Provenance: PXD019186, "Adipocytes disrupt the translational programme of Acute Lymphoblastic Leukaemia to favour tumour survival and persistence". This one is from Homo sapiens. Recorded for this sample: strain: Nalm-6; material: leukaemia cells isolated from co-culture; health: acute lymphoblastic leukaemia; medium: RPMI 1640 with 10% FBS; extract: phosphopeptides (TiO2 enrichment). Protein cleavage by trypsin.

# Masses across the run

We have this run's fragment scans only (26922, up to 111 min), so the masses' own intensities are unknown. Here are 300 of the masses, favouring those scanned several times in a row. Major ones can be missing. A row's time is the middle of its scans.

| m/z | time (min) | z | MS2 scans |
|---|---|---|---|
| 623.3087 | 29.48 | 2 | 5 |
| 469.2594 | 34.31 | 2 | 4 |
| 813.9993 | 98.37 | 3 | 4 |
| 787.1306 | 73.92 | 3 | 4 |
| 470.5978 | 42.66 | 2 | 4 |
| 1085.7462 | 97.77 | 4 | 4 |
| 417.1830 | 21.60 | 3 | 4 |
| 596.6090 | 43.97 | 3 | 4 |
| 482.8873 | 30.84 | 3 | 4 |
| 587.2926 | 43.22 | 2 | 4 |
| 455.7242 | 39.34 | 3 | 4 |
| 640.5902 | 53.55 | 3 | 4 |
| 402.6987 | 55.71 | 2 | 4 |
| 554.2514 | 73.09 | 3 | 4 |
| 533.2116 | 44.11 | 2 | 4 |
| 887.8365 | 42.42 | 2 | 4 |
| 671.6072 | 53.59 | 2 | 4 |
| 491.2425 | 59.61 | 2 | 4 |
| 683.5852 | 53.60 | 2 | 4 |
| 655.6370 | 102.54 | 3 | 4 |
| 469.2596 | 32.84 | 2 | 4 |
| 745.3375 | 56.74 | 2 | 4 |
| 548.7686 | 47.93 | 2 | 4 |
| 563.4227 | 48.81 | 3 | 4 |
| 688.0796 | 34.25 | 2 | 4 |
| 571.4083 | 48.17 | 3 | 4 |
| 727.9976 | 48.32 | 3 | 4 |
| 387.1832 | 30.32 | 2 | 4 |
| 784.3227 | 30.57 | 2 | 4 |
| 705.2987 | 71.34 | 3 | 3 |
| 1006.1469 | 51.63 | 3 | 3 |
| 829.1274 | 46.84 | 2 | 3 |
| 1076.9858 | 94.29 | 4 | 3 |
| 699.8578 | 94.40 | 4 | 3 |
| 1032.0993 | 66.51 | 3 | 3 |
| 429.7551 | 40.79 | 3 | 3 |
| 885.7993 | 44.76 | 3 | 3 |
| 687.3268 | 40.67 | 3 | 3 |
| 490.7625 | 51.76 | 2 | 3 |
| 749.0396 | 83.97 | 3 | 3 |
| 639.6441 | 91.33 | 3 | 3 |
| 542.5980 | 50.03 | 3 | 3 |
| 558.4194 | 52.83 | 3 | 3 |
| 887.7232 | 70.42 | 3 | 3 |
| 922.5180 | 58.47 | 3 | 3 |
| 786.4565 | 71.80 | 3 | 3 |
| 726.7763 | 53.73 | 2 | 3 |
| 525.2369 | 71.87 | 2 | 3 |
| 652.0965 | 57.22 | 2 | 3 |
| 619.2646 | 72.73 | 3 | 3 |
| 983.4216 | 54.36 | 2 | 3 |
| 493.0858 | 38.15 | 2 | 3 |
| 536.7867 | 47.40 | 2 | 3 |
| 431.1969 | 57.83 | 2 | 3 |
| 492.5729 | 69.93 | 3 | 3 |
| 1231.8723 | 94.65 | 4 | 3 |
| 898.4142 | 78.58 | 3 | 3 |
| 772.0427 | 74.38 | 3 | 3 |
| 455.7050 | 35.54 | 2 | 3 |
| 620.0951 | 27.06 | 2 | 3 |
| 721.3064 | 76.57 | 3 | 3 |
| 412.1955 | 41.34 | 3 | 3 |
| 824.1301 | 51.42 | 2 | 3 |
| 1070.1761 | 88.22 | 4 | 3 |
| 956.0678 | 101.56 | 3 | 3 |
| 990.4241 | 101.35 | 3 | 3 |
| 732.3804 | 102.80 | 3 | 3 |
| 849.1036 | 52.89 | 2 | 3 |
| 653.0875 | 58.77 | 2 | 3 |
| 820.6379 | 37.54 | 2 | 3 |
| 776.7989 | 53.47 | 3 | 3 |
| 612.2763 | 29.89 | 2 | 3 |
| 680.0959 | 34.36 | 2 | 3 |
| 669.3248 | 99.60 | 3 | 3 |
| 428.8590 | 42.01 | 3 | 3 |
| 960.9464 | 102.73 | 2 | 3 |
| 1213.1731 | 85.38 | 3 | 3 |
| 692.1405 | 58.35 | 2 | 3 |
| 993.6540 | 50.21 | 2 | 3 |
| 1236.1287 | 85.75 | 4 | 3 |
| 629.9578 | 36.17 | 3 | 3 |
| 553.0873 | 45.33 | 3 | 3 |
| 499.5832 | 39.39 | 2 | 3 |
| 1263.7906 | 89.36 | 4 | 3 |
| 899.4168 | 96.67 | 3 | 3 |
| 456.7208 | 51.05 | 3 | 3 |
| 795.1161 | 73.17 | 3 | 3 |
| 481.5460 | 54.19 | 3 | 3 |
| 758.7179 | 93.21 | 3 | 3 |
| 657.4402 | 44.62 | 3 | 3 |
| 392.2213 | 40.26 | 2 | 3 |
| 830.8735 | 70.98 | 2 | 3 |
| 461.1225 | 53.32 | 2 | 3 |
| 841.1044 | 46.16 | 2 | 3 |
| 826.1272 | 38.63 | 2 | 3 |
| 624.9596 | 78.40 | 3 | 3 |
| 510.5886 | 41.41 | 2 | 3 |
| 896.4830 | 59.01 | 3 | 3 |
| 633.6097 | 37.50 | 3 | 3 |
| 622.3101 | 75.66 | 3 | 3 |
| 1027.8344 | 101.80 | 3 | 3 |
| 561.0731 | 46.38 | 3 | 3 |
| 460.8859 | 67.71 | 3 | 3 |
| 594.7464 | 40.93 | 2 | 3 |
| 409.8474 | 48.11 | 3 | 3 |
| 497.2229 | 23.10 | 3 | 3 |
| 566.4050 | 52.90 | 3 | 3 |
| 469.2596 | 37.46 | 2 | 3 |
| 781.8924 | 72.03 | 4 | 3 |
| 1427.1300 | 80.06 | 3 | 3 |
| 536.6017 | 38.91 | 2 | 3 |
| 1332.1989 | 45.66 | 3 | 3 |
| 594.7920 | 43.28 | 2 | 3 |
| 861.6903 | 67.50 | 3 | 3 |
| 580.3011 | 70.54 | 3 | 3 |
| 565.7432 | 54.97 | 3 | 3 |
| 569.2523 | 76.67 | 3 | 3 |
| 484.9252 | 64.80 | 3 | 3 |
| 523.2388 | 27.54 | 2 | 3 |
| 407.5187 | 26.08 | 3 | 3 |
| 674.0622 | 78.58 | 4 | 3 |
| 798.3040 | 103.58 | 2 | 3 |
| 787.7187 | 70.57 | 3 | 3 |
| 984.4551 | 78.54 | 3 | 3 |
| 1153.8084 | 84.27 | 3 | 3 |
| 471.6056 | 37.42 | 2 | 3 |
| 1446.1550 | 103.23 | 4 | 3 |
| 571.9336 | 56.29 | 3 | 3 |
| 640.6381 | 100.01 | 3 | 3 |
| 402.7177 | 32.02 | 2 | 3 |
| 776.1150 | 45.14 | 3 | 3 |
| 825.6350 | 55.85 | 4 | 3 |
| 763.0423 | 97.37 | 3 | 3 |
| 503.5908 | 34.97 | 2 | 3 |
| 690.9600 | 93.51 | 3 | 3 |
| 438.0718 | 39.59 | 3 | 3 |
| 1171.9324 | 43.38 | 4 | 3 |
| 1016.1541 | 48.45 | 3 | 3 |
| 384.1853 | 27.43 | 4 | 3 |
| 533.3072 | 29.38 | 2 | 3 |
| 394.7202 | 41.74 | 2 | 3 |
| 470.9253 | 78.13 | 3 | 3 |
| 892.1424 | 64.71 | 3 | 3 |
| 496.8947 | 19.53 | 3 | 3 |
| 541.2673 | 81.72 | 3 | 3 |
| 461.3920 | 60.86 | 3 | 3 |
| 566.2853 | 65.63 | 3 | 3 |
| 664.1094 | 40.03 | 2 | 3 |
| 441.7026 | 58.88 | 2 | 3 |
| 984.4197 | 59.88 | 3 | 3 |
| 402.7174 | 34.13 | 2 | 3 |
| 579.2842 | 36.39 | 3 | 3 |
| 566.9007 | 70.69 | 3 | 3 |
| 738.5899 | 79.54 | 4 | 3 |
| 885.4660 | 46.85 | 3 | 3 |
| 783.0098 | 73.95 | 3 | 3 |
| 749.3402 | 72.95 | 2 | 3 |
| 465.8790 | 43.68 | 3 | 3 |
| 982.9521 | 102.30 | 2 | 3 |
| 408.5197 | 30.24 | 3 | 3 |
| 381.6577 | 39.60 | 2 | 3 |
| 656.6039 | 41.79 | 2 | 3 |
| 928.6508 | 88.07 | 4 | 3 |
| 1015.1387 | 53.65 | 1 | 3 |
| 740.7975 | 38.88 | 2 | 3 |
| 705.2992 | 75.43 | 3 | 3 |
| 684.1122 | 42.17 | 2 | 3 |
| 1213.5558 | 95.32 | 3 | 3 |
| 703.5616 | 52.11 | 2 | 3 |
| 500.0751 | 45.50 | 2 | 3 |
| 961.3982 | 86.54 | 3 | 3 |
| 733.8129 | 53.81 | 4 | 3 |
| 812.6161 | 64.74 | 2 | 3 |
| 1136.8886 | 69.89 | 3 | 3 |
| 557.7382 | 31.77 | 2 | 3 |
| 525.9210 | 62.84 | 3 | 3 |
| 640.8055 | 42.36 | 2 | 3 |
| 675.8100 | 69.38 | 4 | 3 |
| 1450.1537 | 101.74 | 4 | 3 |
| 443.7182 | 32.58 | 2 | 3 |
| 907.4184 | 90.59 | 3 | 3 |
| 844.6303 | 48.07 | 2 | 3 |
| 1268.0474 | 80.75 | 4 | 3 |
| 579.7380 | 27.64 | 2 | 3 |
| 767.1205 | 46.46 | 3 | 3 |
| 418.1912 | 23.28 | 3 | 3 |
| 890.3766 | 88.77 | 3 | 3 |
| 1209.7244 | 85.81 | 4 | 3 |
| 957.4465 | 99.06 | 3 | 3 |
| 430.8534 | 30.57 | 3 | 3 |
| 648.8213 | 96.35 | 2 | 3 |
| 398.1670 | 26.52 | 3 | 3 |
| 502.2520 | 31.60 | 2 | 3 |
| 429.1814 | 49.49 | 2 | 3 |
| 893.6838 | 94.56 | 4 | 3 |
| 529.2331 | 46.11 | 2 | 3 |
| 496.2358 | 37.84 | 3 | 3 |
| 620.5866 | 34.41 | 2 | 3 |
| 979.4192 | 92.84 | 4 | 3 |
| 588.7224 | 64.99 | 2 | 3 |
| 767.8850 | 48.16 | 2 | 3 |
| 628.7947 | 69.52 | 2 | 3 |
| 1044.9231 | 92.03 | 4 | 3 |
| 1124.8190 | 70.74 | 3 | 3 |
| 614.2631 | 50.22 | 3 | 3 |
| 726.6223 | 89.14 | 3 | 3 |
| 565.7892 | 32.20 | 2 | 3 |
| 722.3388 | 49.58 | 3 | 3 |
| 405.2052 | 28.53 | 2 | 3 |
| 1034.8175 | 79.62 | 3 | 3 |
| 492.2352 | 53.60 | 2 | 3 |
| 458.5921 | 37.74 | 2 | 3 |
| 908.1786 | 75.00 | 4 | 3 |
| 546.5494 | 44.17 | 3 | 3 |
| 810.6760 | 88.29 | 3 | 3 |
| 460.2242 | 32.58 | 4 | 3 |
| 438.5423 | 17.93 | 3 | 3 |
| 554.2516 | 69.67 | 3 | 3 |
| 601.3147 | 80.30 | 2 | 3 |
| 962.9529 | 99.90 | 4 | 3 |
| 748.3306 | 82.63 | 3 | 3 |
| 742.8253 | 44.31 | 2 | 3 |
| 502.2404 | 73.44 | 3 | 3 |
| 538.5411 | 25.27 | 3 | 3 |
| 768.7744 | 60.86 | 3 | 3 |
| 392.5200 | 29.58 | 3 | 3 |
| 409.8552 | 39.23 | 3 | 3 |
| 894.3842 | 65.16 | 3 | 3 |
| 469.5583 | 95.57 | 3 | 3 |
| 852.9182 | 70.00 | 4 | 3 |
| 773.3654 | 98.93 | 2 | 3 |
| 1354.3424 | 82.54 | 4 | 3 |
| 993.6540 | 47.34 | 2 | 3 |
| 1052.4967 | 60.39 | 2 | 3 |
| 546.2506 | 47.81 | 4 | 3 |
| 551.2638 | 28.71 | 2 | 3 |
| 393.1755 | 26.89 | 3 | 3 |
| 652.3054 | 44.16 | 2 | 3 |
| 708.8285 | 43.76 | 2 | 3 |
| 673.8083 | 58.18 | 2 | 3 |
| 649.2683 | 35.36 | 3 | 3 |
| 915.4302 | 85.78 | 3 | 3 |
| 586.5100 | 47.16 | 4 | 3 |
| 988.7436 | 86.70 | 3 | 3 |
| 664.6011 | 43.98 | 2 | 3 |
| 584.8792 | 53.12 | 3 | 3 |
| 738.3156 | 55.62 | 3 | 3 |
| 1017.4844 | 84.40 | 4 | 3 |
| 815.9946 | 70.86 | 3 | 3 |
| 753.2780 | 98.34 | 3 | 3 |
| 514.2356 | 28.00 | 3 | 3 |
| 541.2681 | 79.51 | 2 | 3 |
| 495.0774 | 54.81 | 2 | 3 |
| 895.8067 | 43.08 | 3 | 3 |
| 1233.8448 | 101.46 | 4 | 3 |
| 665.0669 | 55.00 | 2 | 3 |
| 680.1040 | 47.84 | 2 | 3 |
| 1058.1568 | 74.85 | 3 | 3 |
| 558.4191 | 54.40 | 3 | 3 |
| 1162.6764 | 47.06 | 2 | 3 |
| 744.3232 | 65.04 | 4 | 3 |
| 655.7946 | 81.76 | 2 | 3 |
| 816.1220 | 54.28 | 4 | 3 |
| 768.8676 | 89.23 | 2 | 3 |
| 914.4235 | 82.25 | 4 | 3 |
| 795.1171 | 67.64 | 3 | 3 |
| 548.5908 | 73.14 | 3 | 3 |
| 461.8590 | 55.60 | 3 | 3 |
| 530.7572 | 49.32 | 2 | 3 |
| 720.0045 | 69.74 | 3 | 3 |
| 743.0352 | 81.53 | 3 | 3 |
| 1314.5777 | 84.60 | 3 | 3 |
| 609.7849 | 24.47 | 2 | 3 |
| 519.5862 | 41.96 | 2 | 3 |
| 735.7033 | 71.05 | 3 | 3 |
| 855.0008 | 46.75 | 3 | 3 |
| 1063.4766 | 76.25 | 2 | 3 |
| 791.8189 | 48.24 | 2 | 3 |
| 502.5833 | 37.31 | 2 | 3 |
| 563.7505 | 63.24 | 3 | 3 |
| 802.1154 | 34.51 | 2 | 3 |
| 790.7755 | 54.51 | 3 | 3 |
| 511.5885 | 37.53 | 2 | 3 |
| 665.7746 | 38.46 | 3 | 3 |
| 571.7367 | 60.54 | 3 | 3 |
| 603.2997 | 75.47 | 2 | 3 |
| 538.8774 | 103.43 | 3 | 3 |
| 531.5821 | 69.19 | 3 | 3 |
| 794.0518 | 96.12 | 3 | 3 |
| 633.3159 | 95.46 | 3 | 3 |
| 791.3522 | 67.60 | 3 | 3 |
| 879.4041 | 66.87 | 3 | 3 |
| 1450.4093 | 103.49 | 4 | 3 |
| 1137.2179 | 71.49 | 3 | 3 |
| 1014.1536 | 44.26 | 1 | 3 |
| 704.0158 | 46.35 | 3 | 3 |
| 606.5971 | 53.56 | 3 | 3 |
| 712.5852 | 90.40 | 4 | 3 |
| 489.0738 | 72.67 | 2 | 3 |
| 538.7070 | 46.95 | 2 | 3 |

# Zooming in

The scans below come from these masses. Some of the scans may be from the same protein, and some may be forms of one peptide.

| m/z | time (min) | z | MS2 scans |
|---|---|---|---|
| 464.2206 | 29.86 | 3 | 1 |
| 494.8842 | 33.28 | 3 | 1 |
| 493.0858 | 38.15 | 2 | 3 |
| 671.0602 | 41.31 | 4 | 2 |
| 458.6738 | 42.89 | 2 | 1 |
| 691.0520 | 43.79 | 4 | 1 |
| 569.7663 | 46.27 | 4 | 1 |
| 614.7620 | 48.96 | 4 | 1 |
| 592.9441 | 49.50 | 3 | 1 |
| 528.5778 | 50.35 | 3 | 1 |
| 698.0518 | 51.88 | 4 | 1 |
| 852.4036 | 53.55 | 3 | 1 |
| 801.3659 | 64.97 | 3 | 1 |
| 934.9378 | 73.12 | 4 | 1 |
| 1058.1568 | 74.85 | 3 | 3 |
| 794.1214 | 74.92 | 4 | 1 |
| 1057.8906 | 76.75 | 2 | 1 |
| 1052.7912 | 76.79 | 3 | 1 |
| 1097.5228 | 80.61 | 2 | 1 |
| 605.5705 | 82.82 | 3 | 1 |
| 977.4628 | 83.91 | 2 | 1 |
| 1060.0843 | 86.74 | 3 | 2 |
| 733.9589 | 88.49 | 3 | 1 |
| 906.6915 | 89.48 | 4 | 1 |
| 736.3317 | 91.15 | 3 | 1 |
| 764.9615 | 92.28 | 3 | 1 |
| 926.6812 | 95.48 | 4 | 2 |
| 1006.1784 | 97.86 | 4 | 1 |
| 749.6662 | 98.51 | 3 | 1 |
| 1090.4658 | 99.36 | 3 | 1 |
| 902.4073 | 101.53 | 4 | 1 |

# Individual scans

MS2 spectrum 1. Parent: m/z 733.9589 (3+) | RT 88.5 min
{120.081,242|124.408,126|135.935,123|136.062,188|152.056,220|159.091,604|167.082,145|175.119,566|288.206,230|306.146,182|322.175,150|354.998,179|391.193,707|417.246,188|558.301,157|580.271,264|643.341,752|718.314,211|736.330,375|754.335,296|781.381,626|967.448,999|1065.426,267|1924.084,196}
Suggested sequence: EAEHLSSPWGES(+79.97)S(+79.97)PEELR
How sure: 85%
Explained peaks:
175.119 y1
288.206 y2
417.246 y3
643.341 y5
322.175 y5++
580.271 b5
754.335 b7
1065.426 y9-H3PO4
736.330 b7-H2O
159.091 imm. W

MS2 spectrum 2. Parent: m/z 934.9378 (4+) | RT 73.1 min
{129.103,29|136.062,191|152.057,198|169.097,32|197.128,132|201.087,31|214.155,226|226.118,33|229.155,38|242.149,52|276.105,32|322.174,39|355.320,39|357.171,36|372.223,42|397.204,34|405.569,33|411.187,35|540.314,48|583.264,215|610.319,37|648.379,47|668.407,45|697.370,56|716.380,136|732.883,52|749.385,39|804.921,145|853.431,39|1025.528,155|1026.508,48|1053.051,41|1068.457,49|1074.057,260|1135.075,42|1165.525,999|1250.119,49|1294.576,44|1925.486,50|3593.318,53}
Suggested sequence: QLPALDGSLM(+15.99)GPES(+79.97)PPAQEEEAPVS(+79.97)PHKKPAPQK
How sure: 45%
Other candidates: QLPALDGS(+79.97)LM(+15.99)GPESPPAQEEEAPVS(+79.97)PHKKPAPQK, 15%
Explained peaks under the best match:
372.223 y3
540.314 y5
668.407 y6
697.370 y12++
732.883 y13++
242.149 b2
129.103 y1-H2O
648.379 y12-H3PO4++
1025.528 y19-H3PO4++
1074.057 y20-H3PO4++
322.174 b3-NH3
214.155 a2
397.204 internal-PALD

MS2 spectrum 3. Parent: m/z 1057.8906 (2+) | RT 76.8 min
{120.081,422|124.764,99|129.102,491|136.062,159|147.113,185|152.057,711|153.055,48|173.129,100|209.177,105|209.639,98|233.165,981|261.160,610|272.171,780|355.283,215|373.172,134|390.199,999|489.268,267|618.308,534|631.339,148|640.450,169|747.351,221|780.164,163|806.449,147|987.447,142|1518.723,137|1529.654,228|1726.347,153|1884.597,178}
Suggested sequence: FLET(+79.97)DS(+79.97)EEEQEEVNEK
How sure: 90%
Explained peaks:
147.113 y1
489.268 y4
618.308 y5
747.351 y6
261.160 b2
390.199 b3
129.102 y1-H2O
373.172 y3-NH3
233.165 a2
120.081 imm. F

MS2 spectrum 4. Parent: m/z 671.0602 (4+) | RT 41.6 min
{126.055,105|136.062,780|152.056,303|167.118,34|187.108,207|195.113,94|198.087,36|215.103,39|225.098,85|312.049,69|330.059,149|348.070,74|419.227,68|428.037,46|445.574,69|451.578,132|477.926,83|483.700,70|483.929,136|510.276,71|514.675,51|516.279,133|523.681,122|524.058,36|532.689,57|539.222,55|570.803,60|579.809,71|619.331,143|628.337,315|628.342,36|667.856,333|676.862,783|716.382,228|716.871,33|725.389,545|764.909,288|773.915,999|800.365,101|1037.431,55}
Suggested sequence: SHSGTS(+79.97)PDNTAPPPPPPRPQPSHSR
How sure: 45%
Other candidates: SHS(+79.97)GTSPDNTAPPPPPPRPQPSHSR, 25%; SHSGT(+79.97)SPDNTAPPPPPPRPQPSHSR, 10%; S(+79.97)HSGTSPDNTAPPPPPPRPQPSHSR, 5%
Explained peaks under the best match:
579.809 y10++
628.337 y11++
419.227 y11+++
676.862 y12++
451.578 y12+++
725.389 y13++
483.929 y13+++
773.915 y14++
516.279 y14+++
225.098 b2
532.689 b10++
570.803 y10-H2O++
619.331 y11-H2O++
667.856 y12-H2O++
716.382 y13-H2O++
716.871 y13-NH3++
764.909 y14-H2O++
539.222 b6-H3PO4
483.700 b10-H3PO4++
523.681 b10-H2O++
1037.431 b11-H3PO4
167.118 internal-PP-CO
195.113 internal-PP

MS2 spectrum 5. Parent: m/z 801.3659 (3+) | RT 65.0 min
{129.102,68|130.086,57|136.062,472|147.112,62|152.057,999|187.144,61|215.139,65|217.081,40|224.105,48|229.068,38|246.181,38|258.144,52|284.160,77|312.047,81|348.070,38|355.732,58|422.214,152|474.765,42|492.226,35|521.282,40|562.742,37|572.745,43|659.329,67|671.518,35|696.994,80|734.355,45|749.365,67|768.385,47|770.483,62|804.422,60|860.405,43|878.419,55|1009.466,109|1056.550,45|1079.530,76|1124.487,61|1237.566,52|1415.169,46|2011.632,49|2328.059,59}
Suggested sequence: TLS(+79.97)PGKENVSALDMEKESEEK selected as M+1
How sure: 80%
Other candidates: TLSPGKENVS(+79.97)ALDMEKESEEK selected as M+1, 5%
Explained peaks under the best match:
147.112 y1
492.226 y4
749.365 y6
878.419 y7
1009.466 y8
1124.487 y9
562.742 y9++
1237.566 y10
215.139 b2
129.102 y1-H2O
130.086 y1-NH3
258.144 y2-H2O
860.405 y7-H2O
284.160 b3-H3PO4
187.144 a2
768.385 precursor-H3PO4+++

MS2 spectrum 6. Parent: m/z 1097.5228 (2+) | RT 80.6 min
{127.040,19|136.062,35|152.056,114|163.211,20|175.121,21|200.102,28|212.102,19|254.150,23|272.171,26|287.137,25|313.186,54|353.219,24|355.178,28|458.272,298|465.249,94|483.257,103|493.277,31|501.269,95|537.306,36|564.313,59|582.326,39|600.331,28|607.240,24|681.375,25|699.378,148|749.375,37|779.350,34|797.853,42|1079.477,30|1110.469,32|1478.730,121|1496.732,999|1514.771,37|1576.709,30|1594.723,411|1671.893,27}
Suggested sequence: GAASTLVPGVSETSAS(+79.97)PGSPSVR
How sure: 55%
Other candidates: GAASTLVPGVSETSASPGS(+79.97)PSVR, 15%; GAASTLVPGVSETS(+79.97)ASPGSPSVR, 10%
Explained peaks under the best match:
175.121 y1
458.272 y4
699.378 y7
1594.723 y16
797.853 y16++
200.102 b3
287.137 b4
501.269 b6
600.331 b7
681.375 y7-H2O
1496.732 y16-H3PO4
1576.709 y16-H2O
483.257 b6-H2O
582.326 b7-H2O
254.150 internal-VPG
353.219 internal-VPGV

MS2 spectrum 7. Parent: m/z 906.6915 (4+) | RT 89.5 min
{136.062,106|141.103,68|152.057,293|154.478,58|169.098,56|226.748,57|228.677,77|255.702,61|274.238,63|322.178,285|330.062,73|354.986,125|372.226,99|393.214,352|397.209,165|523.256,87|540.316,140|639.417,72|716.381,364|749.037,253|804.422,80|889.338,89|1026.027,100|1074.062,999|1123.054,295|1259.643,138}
Suggested sequence: (-17.03)-QLPALDGSLMGPESPPAQEEEAPVS(+79.97)PHKKPAPQK
How sure: 60%
Explained peaks:
372.226 y3
540.316 y5
1123.054 y20++
749.037 y20+++
322.178 b3
393.214 b4
1074.062 y20-H3PO4++
141.103 internal-PA-CO
169.098 internal-PA
397.209 internal-PALD
523.256 internal-PPAQE

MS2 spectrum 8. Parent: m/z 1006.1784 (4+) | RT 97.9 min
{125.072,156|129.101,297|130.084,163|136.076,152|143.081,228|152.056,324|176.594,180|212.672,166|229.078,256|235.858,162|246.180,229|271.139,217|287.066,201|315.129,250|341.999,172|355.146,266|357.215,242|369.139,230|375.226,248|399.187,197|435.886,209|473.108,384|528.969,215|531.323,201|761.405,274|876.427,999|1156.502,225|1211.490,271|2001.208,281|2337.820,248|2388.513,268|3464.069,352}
Suggested sequence: VQGEAVS(+79.97)NIQENTQT(+79.97)PTVQEESEEEEVDETGVEVK selected as M+1
How sure: 10%
Other candidates: VQGEAVSNIQENTQT(+79.97)PTVQEES(+79.97)EEEEVDETGVEVK selected as M+1, 10%; VQGEAVSNIQENTQTPT(+79.97)VQEES(+79.97)EEEEVDETGVEVK selected as M+1, 5%; VQGEAVS(+79.97)NIQENTQTPTVQEES(+79.97)EEEEVDETGVEVK selected as M+1, 5%
Explained peaks under the best match:
246.180 y2
375.226 y3
531.323 y5
761.405 y7
876.427 y8
129.101 y1-H2O
130.084 y1-NH3
357.215 y3-H2O
315.129 internal-QGE

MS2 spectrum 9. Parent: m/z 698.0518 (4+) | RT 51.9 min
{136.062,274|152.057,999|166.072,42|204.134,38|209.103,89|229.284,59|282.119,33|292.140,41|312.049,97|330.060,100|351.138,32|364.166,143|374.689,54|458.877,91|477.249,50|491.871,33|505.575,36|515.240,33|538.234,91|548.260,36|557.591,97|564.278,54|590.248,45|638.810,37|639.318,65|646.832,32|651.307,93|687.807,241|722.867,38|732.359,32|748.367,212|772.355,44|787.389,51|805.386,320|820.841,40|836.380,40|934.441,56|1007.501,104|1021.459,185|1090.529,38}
Suggested sequence: GSHS(+79.97)PQRPQLHS(+79.97)PAQSEGPSSLC(+57.02)GK
How sure: 95%
Explained peaks:
204.134 y2
364.166 y3
477.249 y4
564.278 y5
651.307 y6
748.367 y7
374.689 y7++
805.386 y8
934.441 y9
1021.459 y10
282.119 b3
820.841 b14++
590.248 b15+++
787.389 y8-H2O
351.138 b4-H3PO4
732.359 b7-H3PO4
687.807 b12-H3PO4++

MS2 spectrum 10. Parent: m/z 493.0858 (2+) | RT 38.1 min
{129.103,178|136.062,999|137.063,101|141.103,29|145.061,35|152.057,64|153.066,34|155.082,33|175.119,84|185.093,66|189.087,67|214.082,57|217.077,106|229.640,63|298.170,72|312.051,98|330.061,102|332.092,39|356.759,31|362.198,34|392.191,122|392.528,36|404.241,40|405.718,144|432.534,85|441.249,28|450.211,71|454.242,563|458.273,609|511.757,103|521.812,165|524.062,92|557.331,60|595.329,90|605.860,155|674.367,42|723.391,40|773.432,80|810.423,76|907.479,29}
Suggested sequence: unassigned

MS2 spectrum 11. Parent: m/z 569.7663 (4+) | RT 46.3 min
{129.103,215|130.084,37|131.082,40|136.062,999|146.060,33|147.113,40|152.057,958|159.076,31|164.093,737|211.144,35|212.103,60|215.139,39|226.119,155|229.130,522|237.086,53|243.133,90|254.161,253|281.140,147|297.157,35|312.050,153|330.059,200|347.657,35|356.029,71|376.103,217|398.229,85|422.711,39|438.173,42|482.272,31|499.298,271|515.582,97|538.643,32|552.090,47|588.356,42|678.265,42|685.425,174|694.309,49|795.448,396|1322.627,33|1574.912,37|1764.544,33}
Suggested sequence: RPS(+79.97)QEQSASASSGQPQAPLNR
How sure: 45%
Other candidates: RPSQEQS(+79.97)ASASSGQPQAPLNR, 5%
Explained peaks under the best match:
499.298 y4
795.448 y7
398.229 y7++
254.161 b2
678.265 b5
482.272 y4-NH3
438.173 b7-H2O++

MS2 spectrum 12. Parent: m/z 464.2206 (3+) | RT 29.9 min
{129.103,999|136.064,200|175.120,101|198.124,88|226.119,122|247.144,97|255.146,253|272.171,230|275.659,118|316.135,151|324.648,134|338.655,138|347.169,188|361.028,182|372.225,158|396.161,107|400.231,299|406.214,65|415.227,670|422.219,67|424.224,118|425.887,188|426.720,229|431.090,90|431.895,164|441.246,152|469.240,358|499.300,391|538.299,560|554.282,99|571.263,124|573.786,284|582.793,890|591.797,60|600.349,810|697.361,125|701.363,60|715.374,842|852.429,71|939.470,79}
Suggested sequence: KGS(+79.97)VSHDTVQPR
How sure: 80%
Other candidates: KGSVS(+79.97)HDTVQPR, 15%
Explained peaks under the best match:
175.120 y1
272.171 y2
400.231 y3
499.300 y4
600.349 y5
715.374 y6
852.429 y7
426.720 y7++
939.470 y8
396.161 b7++
697.361 y6-H2O
554.282 y10-H3PO4++
582.793 y11-H3PO4++
255.146 b3-H3PO4
441.246 b5-H3PO4
347.169 b7-H3PO4++
198.124 internal-QP-CO
226.119 internal-QP

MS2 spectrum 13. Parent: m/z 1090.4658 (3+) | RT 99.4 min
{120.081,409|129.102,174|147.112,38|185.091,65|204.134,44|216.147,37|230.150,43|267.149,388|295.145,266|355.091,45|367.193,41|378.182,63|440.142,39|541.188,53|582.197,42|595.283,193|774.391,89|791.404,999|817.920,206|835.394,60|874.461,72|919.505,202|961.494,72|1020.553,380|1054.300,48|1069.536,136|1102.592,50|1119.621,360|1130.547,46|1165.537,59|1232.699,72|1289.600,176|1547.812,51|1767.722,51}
Suggested sequence: FFTTGS(+79.97)DS(+79.97)ESESSLSGEELVTKPVGGNYGK
How sure: 30%
Other candidates: FFT(+79.97)TGS(+79.97)DSESESSLSGEELVTKPVGGNYGK, 15%; FFTT(+79.97)GS(+79.97)DSESESSLSGEELVTKPVGGNYGK, 15%; FFT(+79.97)TGSDS(+79.97)ESESSLSGEELVTKPVGGNYGK, 10%
Explained peaks under the best match:
147.112 y1
204.134 y2
367.193 y3
595.283 y6
791.404 y8
919.505 y9
1020.553 y10
1119.621 y11
1232.699 y12
1547.812 y15
817.920 y16++
874.461 y17++
961.494 y19++
1069.536 y21++
295.145 b2
129.102 y1-H2O
774.391 y8-NH3
1102.592 y11-NH3
378.182 b3-H2O
267.149 a2
230.150 internal-TK
120.081 imm. F

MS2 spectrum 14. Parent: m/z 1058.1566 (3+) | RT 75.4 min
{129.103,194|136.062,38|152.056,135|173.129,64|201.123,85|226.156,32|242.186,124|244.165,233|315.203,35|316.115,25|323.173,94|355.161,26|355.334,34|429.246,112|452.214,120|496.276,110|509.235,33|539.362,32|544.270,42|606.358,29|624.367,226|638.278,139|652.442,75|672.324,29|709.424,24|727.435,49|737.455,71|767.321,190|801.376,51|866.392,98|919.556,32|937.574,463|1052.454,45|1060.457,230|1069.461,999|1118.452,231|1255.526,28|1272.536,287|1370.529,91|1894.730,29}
Suggested sequence: SILKPSTPIPPQEGEEVGES(+79.97)SEEQDNAPK
How sure: 55%
Other candidates: SILKPSTPIPPQEGEEVGESS(+79.97)EEQDNAPK, 35%
Explained peaks under the best match:
244.165 y2
315.203 y3
429.246 y4
544.270 y5
672.324 y6
801.376 y7
509.235 y9++
1370.529 y12
1118.452 y20++
201.123 b2
539.362 b5
727.435 b7
937.574 b9
129.103 y1-H2O
226.156 y2-H2O
1272.536 y12-H3PO4
1069.461 y20-H3PO4++
709.424 b7-H2O
919.556 b9-H2O
173.129 a2
242.186 internal-LK
316.115 internal-EGE
323.173 internal-PPQ
355.161 internal-PQE
452.214 internal-PPQE
496.276 internal-PSTPI
638.278 internal-PPQEGE

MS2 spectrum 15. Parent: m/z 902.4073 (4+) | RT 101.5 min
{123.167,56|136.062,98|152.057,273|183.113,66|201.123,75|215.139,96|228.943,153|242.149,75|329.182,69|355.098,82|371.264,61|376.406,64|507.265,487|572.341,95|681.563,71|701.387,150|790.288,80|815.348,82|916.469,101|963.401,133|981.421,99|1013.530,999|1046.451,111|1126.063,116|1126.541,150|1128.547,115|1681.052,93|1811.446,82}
Suggested sequence: EVDPSTGELQSLQMPES(+79.97)EGPSSLDPSQEGPTGLK
How sure: 20%
Other candidates: EVDPSTGELQSLQMPESEGPSS(+79.97)LDPSQEGPTGLK, 15%; EVDPSTGELQSLQMPESEGPS(+79.97)SLDPSQEGPTGLK, 15%; EVDPSTGELQS(+79.97)LQMPESEGPSSLDPSQEGPTGLK, 5%
Explained peaks under the best match:
572.341 y6
701.387 y7
916.469 y9
1013.530 y10
507.265 y10++
1128.547 y11
1046.451 y20++
815.348 b8
201.123 a2
242.149 internal-LQ
329.182 internal-LQS

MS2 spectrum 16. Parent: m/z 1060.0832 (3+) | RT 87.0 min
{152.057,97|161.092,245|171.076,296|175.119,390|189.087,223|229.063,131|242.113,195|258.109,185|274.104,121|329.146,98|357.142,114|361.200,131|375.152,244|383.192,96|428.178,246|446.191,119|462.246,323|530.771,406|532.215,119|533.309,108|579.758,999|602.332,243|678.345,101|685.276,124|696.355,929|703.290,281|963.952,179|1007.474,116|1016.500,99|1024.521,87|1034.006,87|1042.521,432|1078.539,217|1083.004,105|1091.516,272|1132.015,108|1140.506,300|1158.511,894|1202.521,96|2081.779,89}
Suggested sequence: TSADAQEPAS(+79.97)PVVS(+79.97)PQQS(+79.97)PPTS(+79.97)PHTWR
How sure: 75%
Explained peaks:
175.119 y1
361.200 y2
462.246 y3
696.355 y5
1158.511 y9
579.758 y9++
189.087 b2
375.152 b4
446.191 b5
703.290 b7
678.345 y5-H2O
383.192 y6-H3PO4++
1140.506 y9-H2O
530.771 y9-H3PO4++
171.076 b2-H2O
242.113 b3-H2O
357.142 b4-H2O
428.178 b5-H2O
685.276 b7-H2O
161.092 a2
258.109 internal-QE
274.104 internal-SAD
329.146 internal-AQE
532.215 internal-PAS(+79.97)PV

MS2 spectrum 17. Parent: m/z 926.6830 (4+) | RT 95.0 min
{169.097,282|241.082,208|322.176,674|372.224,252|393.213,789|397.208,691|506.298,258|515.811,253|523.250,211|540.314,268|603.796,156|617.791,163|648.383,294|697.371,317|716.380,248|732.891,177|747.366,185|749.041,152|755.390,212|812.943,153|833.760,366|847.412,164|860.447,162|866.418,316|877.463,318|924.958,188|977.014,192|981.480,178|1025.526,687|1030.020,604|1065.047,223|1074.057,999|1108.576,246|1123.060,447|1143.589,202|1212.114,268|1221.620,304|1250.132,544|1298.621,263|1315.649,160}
Suggested sequence: (-17.03)-QLPALDGSLMGPES(+79.97)PPAQEEEAPVS(+79.97)PHKKPAPQK
How sure: 45%
Other candidates: (-17.03)-QLPALDGS(+79.97)LMGPESPPAQEEEAPVS(+79.97)PHKKPAPQK, 40%
Explained peaks under the best match:
372.224 y3
540.314 y5
515.811 y9++
697.371 y12++
732.891 y13++
1123.060 y20++
749.041 y20+++
322.176 b3
393.213 b4
506.298 b5
648.383 y12-H3PO4++
812.943 y15-H3PO4++
877.463 y16-H3PO4++
981.480 y17-H2O++
977.014 y18-H3PO4++
1074.057 y20-H3PO4++
747.366 b8-H2O
860.447 b9-H2O
169.097 internal-PA
397.208 internal-PALD
523.250 internal-PPAQE

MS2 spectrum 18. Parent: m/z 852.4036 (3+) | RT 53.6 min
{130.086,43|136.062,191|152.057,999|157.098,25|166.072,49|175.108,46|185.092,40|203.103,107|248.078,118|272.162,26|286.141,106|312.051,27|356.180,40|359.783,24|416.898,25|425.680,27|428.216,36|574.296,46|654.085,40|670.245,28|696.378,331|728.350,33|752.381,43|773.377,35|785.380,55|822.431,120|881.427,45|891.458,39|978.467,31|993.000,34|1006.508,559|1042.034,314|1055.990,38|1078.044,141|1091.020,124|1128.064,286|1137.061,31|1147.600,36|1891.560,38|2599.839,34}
Suggested sequence: TTTAAGSSHSRPGVPVEGS(+79.97)PGRNPGV
How sure: 90%
Explained peaks:
175.108 y2
272.162 y3
696.378 y7
1091.020 y22++
203.103 b2
157.098 y2-H2O
822.431 y9-H3PO4
574.296 y12-H3PO4++
1006.508 y21-H3PO4++
1042.034 y22-H3PO4++
1128.064 y24-H3PO4++
185.092 b2-H2O
286.141 b3-H2O
428.216 b5-H2O
881.427 b19-H3PO4++

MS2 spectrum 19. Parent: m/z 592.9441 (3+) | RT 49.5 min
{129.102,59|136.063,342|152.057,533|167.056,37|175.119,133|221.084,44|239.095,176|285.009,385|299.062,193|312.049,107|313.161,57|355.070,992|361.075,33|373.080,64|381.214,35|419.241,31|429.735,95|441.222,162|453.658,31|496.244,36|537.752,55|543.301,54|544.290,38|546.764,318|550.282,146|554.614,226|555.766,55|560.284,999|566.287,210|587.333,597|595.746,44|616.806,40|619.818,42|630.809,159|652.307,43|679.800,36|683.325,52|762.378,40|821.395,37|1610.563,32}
Suggested sequence: RSS(+79.97)QPPADRDPAPFR
How sure: 50%
Other candidates: RS(+79.97)SQPPADRDPAPFR, 40%
Explained peaks under the best match:
175.119 y1
419.241 y3
587.333 y5
429.735 y7++
619.818 y11++
595.746 b10++
679.800 b12++
313.161 b3-H3PO4
441.222 b4-H3PO4
821.395 b8-H3PO4
546.764 b10-H3PO4++
630.809 b12-H3PO4++
560.284 precursor-H3PO4+++
652.307 internal-PPADRD

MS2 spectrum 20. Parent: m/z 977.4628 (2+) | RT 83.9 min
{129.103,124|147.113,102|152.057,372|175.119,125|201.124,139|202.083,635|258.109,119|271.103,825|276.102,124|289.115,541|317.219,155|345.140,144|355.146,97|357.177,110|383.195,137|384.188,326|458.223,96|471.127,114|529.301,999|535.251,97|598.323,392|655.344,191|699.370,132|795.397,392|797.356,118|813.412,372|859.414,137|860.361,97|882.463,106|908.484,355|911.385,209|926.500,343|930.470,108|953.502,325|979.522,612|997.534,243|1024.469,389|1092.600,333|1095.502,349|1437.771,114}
Suggested sequence: SNSLSEQLAINTS(+79.97)PDAVK
How sure: 98%
Explained peaks:
147.113 y1
317.219 y3
529.301 y5
797.356 y7
911.385 y8
1024.469 y9
1095.502 y10
202.083 b2
289.115 b3
859.414 b8
930.470 b9
129.103 y1-H2O
598.323 y6-H3PO4
699.370 y7-H3PO4
813.412 y8-H3PO4
926.500 y9-H3PO4
997.534 y10-H3PO4
271.103 b3-H2O
384.188 b4-H2O
201.124 internal-SL
258.109 internal-EQ
345.140 internal-SEQ
383.195 internal-PDAV
458.223 internal-LSEQ

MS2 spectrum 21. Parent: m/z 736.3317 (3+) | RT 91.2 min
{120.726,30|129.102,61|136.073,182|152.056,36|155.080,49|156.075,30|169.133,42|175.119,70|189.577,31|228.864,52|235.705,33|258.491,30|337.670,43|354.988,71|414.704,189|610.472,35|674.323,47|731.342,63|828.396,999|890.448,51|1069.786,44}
Suggested sequence: unknown

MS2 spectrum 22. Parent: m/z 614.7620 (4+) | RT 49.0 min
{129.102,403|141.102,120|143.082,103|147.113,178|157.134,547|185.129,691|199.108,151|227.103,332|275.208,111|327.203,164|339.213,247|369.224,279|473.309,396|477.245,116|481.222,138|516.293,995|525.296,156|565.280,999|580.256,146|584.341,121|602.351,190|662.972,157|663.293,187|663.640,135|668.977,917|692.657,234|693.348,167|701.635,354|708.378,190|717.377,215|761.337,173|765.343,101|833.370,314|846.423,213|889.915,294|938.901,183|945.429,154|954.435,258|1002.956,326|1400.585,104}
Suggested sequence: IAAPELHKGDS(+79.97)DS(+79.97)EEDEPTKK
How sure: 90%
Explained peaks:
147.113 y1
275.208 y2
473.309 y4
602.351 y5
717.377 y6
846.423 y7
185.129 b2
129.102 y1-H2O
584.341 y5-H2O
580.256 y10-H3PO4++
938.901 y16-H3PO4++
157.134 a2
327.203 internal-PTK
477.245 internal-PELH

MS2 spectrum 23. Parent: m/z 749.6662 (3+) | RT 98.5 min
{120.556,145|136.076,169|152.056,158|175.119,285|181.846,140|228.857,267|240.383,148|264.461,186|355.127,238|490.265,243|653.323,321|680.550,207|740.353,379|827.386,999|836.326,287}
Suggested sequence: VSGS(+79.97)PEQAVEENLSSYSLDR
How sure: 70%
Other candidates: VS(+79.97)GSPEQAVEENLSSYSLDR, 20%
Explained peaks under the best match:
175.119 y1
490.265 y4
653.323 y5
740.353 y6
827.386 y7
836.326 b8
136.076 imm. Y

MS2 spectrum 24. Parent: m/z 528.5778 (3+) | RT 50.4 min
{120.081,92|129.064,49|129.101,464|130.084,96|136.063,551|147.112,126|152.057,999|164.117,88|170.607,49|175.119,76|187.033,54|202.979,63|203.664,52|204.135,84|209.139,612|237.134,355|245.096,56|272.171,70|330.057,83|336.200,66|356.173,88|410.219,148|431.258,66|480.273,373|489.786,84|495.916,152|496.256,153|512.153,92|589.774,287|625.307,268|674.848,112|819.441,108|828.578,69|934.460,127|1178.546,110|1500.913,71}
Suggested sequence: HVVS(+79.97)FDSSRPTSGK
How sure: 99%
Explained peaks:
147.112 y1
204.135 y2
819.441 y8
410.219 y8++
934.460 y9
237.134 b2
336.200 b3
129.101 y1-H2O
130.084 y1-NH3
625.307 y12-H3PO4++
674.848 y13-H3PO4++
209.139 a2
495.916 precursor-H3PO4+++
120.081 imm. F

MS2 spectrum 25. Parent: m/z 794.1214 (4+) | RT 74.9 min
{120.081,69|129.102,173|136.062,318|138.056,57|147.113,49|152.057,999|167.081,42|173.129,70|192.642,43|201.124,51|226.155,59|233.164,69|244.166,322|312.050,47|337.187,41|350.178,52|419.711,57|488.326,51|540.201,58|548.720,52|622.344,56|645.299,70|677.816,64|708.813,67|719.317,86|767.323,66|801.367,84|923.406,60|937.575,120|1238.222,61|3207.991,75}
Suggested sequence: SILKPSTPIPPQEGEEVGES(+79.97)SEEQDNAPK selected as M+1
How sure: 30%
Other candidates: SILKPSTPIPPQEGEEVGESS(+79.97)EEQDNAPK selected as M+1, 25%
Explained peaks under the best match:
147.113 y1
244.166 y2
201.124 b2
937.575 b9
129.102 y1-H2O
226.155 y2-H2O
173.129 a2

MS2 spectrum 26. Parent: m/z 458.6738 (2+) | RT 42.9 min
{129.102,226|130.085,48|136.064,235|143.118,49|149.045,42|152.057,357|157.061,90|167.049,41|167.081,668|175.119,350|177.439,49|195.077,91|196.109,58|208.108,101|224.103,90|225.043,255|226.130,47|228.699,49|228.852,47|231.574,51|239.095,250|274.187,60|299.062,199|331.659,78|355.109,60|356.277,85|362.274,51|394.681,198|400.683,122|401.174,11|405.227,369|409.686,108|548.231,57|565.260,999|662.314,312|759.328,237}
Suggested sequence: SS(+79.97)PC(+57.02)MVR
How sure: 80%
Other candidates: S(+79.97)SPC(+57.02)MVR, 20%
Explained peaks under the best match:
175.119 y1
274.187 y2
405.227 y3
565.260 y4
662.314 y5
331.659 y5++
548.231 y4-NH3
157.061 b2-H3PO4
409.686 precursor-H3PO4++

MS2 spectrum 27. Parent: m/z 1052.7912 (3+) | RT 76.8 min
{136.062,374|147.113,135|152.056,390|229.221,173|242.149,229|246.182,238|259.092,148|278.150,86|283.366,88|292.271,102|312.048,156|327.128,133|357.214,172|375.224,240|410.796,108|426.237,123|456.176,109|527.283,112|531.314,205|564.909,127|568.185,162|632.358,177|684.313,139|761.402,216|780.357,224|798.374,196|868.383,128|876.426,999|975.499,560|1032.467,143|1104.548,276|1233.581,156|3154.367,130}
Suggested sequence: IQENTQT(+79.97)PTVQEESEEEEVDETGVEVK
How sure: 50%
Other candidates: IQENTQTPTVQEES(+79.97)EEEEVDETGVEVK, 15%; IQENT(+79.97)QTPTVQEESEEEEVDETGVEVK, 10%; IQENTQTPT(+79.97)VQEESEEEEVDETGVEVK, 10%
Explained peaks under the best match:
147.113 y1
246.182 y2
375.224 y3
531.314 y5
632.358 y6
761.402 y7
876.426 y8
975.499 y9
1104.548 y10
1233.581 y11
1032.467 y18++
242.149 b2
357.214 y3-H2O
259.092 internal-EE
426.237 internal-PTVQ

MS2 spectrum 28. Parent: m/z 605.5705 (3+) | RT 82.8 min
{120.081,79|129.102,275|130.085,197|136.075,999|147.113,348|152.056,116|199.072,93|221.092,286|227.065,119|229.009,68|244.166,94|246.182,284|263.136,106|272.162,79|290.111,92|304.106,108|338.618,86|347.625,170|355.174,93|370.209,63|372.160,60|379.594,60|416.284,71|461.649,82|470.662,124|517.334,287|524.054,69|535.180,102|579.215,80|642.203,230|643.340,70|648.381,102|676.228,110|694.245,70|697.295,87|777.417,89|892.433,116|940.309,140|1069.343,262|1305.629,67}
Suggested sequence: (+42.01)-S(+79.97)DQDHSMDEMTAVVK
How sure: 90%
Other candidates: (+42.01)-SDQDHS(+79.97)MDEMTAVVK, 10%
Explained peaks under the best match:
147.113 y1
246.182 y2
416.284 y4
517.334 y5
648.381 y6
777.417 y7
892.433 y8
129.102 y1-H2O
130.085 y1-NH3
227.065 b2-H3PO4
304.106 b5-H3PO4++
694.245 b6-H3PO4
347.625 b6-H3PO4++
940.309 b8-H3PO4
470.662 b8-H3PO4++
1069.343 b9-H3PO4
535.180 b9-H3PO4++
272.162 internal-TAV

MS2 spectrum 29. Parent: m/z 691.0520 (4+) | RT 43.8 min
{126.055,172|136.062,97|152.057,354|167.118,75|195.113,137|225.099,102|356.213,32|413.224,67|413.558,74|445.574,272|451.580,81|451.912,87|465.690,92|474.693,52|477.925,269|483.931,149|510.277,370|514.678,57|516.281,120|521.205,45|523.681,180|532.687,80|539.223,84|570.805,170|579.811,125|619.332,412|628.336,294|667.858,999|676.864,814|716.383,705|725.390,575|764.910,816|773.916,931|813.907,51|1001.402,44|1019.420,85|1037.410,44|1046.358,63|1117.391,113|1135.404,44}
Suggested sequence: SHSGTS(+79.97)PDNT(+79.97)APPPPPPRPQPSHSR
How sure: 20%
Other candidates: SHS(+79.97)GTS(+79.97)PDNTAPPPPPPRPQPSHSR, 15%; S(+79.97)HSGTS(+79.97)PDNTAPPPPPPRPQPSHSR, 10%; SHS(+79.97)GTSPDNT(+79.97)APPPPPPRPQPSHSR, 10%
Explained peaks under the best match:
579.811 y10++
628.336 y11++
676.864 y12++
451.580 y12+++
725.390 y13++
483.931 y13+++
773.916 y14++
516.281 y14+++
225.099 b2
570.805 y10-H2O++
619.332 y11-H2O++
667.858 y12-H2O++
716.383 y13-H2O++
764.910 y14-H2O++
539.223 b6-H3PO4
1046.358 b10-H3PO4
523.681 b10-H3PO4++
1117.391 b11-H3PO4
167.118 internal-PP-CO
195.113 internal-PP
451.912 y12+++ 13C

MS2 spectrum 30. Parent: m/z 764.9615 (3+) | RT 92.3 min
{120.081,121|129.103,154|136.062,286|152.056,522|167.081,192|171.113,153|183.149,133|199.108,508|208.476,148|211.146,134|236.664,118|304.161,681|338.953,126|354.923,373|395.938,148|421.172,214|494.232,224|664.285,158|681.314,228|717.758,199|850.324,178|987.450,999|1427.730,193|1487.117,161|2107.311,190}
Suggested sequence: TPLSFTNPLHS(+79.97)DDS(+79.97)DSDER
How sure: 25%
Other candidates: TPLSFTNPLHS(+79.97)DDSDS(+79.97)DER, 15%; TPLSFTNPLHSDDS(+79.97)DS(+79.97)DER, 10%
Explained peaks under the best match:
304.161 y2
199.108 b2
717.758 y12-H3PO4++
171.113 a2
120.081 imm. F

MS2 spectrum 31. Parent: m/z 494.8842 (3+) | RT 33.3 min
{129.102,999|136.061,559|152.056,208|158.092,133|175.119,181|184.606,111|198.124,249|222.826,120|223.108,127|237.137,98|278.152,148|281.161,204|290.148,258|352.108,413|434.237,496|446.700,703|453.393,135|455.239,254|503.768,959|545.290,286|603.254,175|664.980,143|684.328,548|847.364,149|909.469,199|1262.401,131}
Suggested sequence: S(+79.97)KT(+79.97)PPKSYSTAR
How sure: 99%
Explained peaks:
175.119 y1
434.237 y4
684.328 y6
909.469 y8
455.239 y8++
503.768 y9++
158.092 y1-NH3
290.148 y5-H2O++
545.290 y10-H3PO4++
198.124 b2-H3PO4

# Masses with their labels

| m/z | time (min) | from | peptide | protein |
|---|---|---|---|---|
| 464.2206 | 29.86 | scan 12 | KGS(+79.97)VSHDTVQPR (site uncertain) | REPS1 |
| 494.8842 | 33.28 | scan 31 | S(+79.97)KT(+79.97)PPKSYSTAR | SRSF11 |
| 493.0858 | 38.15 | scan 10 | unassigned | - |
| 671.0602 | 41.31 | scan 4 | SHSGTS(+79.97)PDNTAPPPPPPRPQPSHSR (site uncertain) | REPS1 |
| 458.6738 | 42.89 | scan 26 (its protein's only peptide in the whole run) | SS(+79.97)PC(+57.02)MVR (site uncertain) | CBLB (rests on one peptide) |
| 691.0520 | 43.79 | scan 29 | SHSGTS(+79.97)PDNT(+79.97)APPPPPPRPQPSHSR (only a guess) | REPS1, if the peptide is right |
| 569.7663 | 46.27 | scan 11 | RPS(+79.97)QEQSASASSGQPQAPLNR (only a guess) | FKBP15, if the peptide is right |
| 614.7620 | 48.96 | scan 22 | IAAPELHKGDS(+79.97)DS(+79.97)EEDEPTKK | PRCC |
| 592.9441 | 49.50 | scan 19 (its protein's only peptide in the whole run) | RSS(+79.97)QPPADRDPAPFR (site uncertain) | CPSF1 (rests on one peptide) |
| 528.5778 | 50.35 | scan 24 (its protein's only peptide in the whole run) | HVVS(+79.97)FDSSRPTSGK | IKZF3 (rests on one peptide) |
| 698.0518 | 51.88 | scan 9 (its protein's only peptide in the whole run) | GSHS(+79.97)PQRPQLHS(+79.97)PAQSEGPSSLC(+57.02)GK | ZBTB48 (rests on one peptide) |
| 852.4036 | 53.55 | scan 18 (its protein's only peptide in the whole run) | TTTAAGSSHSRPGVPVEGS(+79.97)PGRNPGV | CNNM3 (rests on one peptide) |
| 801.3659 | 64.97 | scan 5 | TLS(+79.97)PGKENVSALDMEKESEEK selected as M+1 (site uncertain) | PNN |
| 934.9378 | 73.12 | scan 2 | QLPALDGSLM(+15.99)GPES(+79.97)PPAQEEEAPVS(+79.97)PHKKPAPQK (only a guess) | KRI1, if the peptide is right |
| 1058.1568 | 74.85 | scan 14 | SILKPSTPIPPQEGEEVGES(+79.97)SEEQDNAPK (site uncertain) | TJP2 |
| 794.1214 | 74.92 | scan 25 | SILKPSTPIPPQEGEEVGES(+79.97)SEEQDNAPK selected as M+1 (only a guess) | TJP2, if the peptide is right |
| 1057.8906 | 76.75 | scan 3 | FLET(+79.97)DS(+79.97)EEEQEEVNEK | NOL8 |
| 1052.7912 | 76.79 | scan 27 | IQENTQT(+79.97)PTVQEESEEEEVDETGVEVK (site uncertain) | NACA (or a close relative) |
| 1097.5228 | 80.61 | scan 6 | GAASTLVPGVSETSAS(+79.97)PGSPSVR (uncertain) | SRCAP, if the peptide is right |
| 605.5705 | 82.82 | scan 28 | (+42.01)-S(+79.97)DQDHSMDEMTAVVK (site uncertain) | SP1 |
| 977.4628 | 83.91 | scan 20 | SNSLSEQLAINTS(+79.97)PDAVK | FKBP15 |
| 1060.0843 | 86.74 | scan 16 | TSADAQEPAS(+79.97)PVVS(+79.97)PQQS(+79.97)PPTS(+79.97)PHTWR (uncertain) | REPS1, if the peptide is right |
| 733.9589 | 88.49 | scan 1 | EAEHLSSPWGES(+79.97)S(+79.97)PEELR | WDR59 |
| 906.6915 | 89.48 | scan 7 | (-17.03)-QLPALDGSLMGPESPPAQEEEAPVS(+79.97)PHKKPAPQK (uncertain) | KRI1, if the peptide is right |
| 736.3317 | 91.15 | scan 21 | unassigned | - |
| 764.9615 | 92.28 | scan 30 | TPLSFTNPLHS(+79.97)DDS(+79.97)DSDER (only a guess) | PTPN12, if the peptide is right |
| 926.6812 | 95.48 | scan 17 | (-17.03)-QLPALDGSLMGPES(+79.97)PPAQEEEAPVS(+79.97)PHKKPAPQK (site uncertain) | KRI1 |
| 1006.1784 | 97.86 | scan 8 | VQGEAVS(+79.97)NIQENTQT(+79.97)PTVQEESEEEEVDETGVEVK selected as M+1 (only a guess) | NACA, if the peptide is right |
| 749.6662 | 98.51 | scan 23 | VSGS(+79.97)PEQAVEENLSSYSLDR (site uncertain) | TACC3 |
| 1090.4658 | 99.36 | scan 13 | FFTTGS(+79.97)DS(+79.97)ESESSLSGEELVTKPVGGNYGK (only a guess) | EIF3CL (or a close relative), if the peptide is right |
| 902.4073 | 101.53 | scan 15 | EVDPSTGELQSLQMPES(+79.97)EGPSSLDPSQEGPTGLK (only a guess) | SQSTM1, if the peptide is right |

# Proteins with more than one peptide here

- Scans 4 and 12: 2 peptides of RalBP1-associated Eps domain-containing protein 1 (REPS1, Q96D71). These scans cover residues 141-152 and 535-559 of its 796 residues. Scans 16 and 29 may belong here too.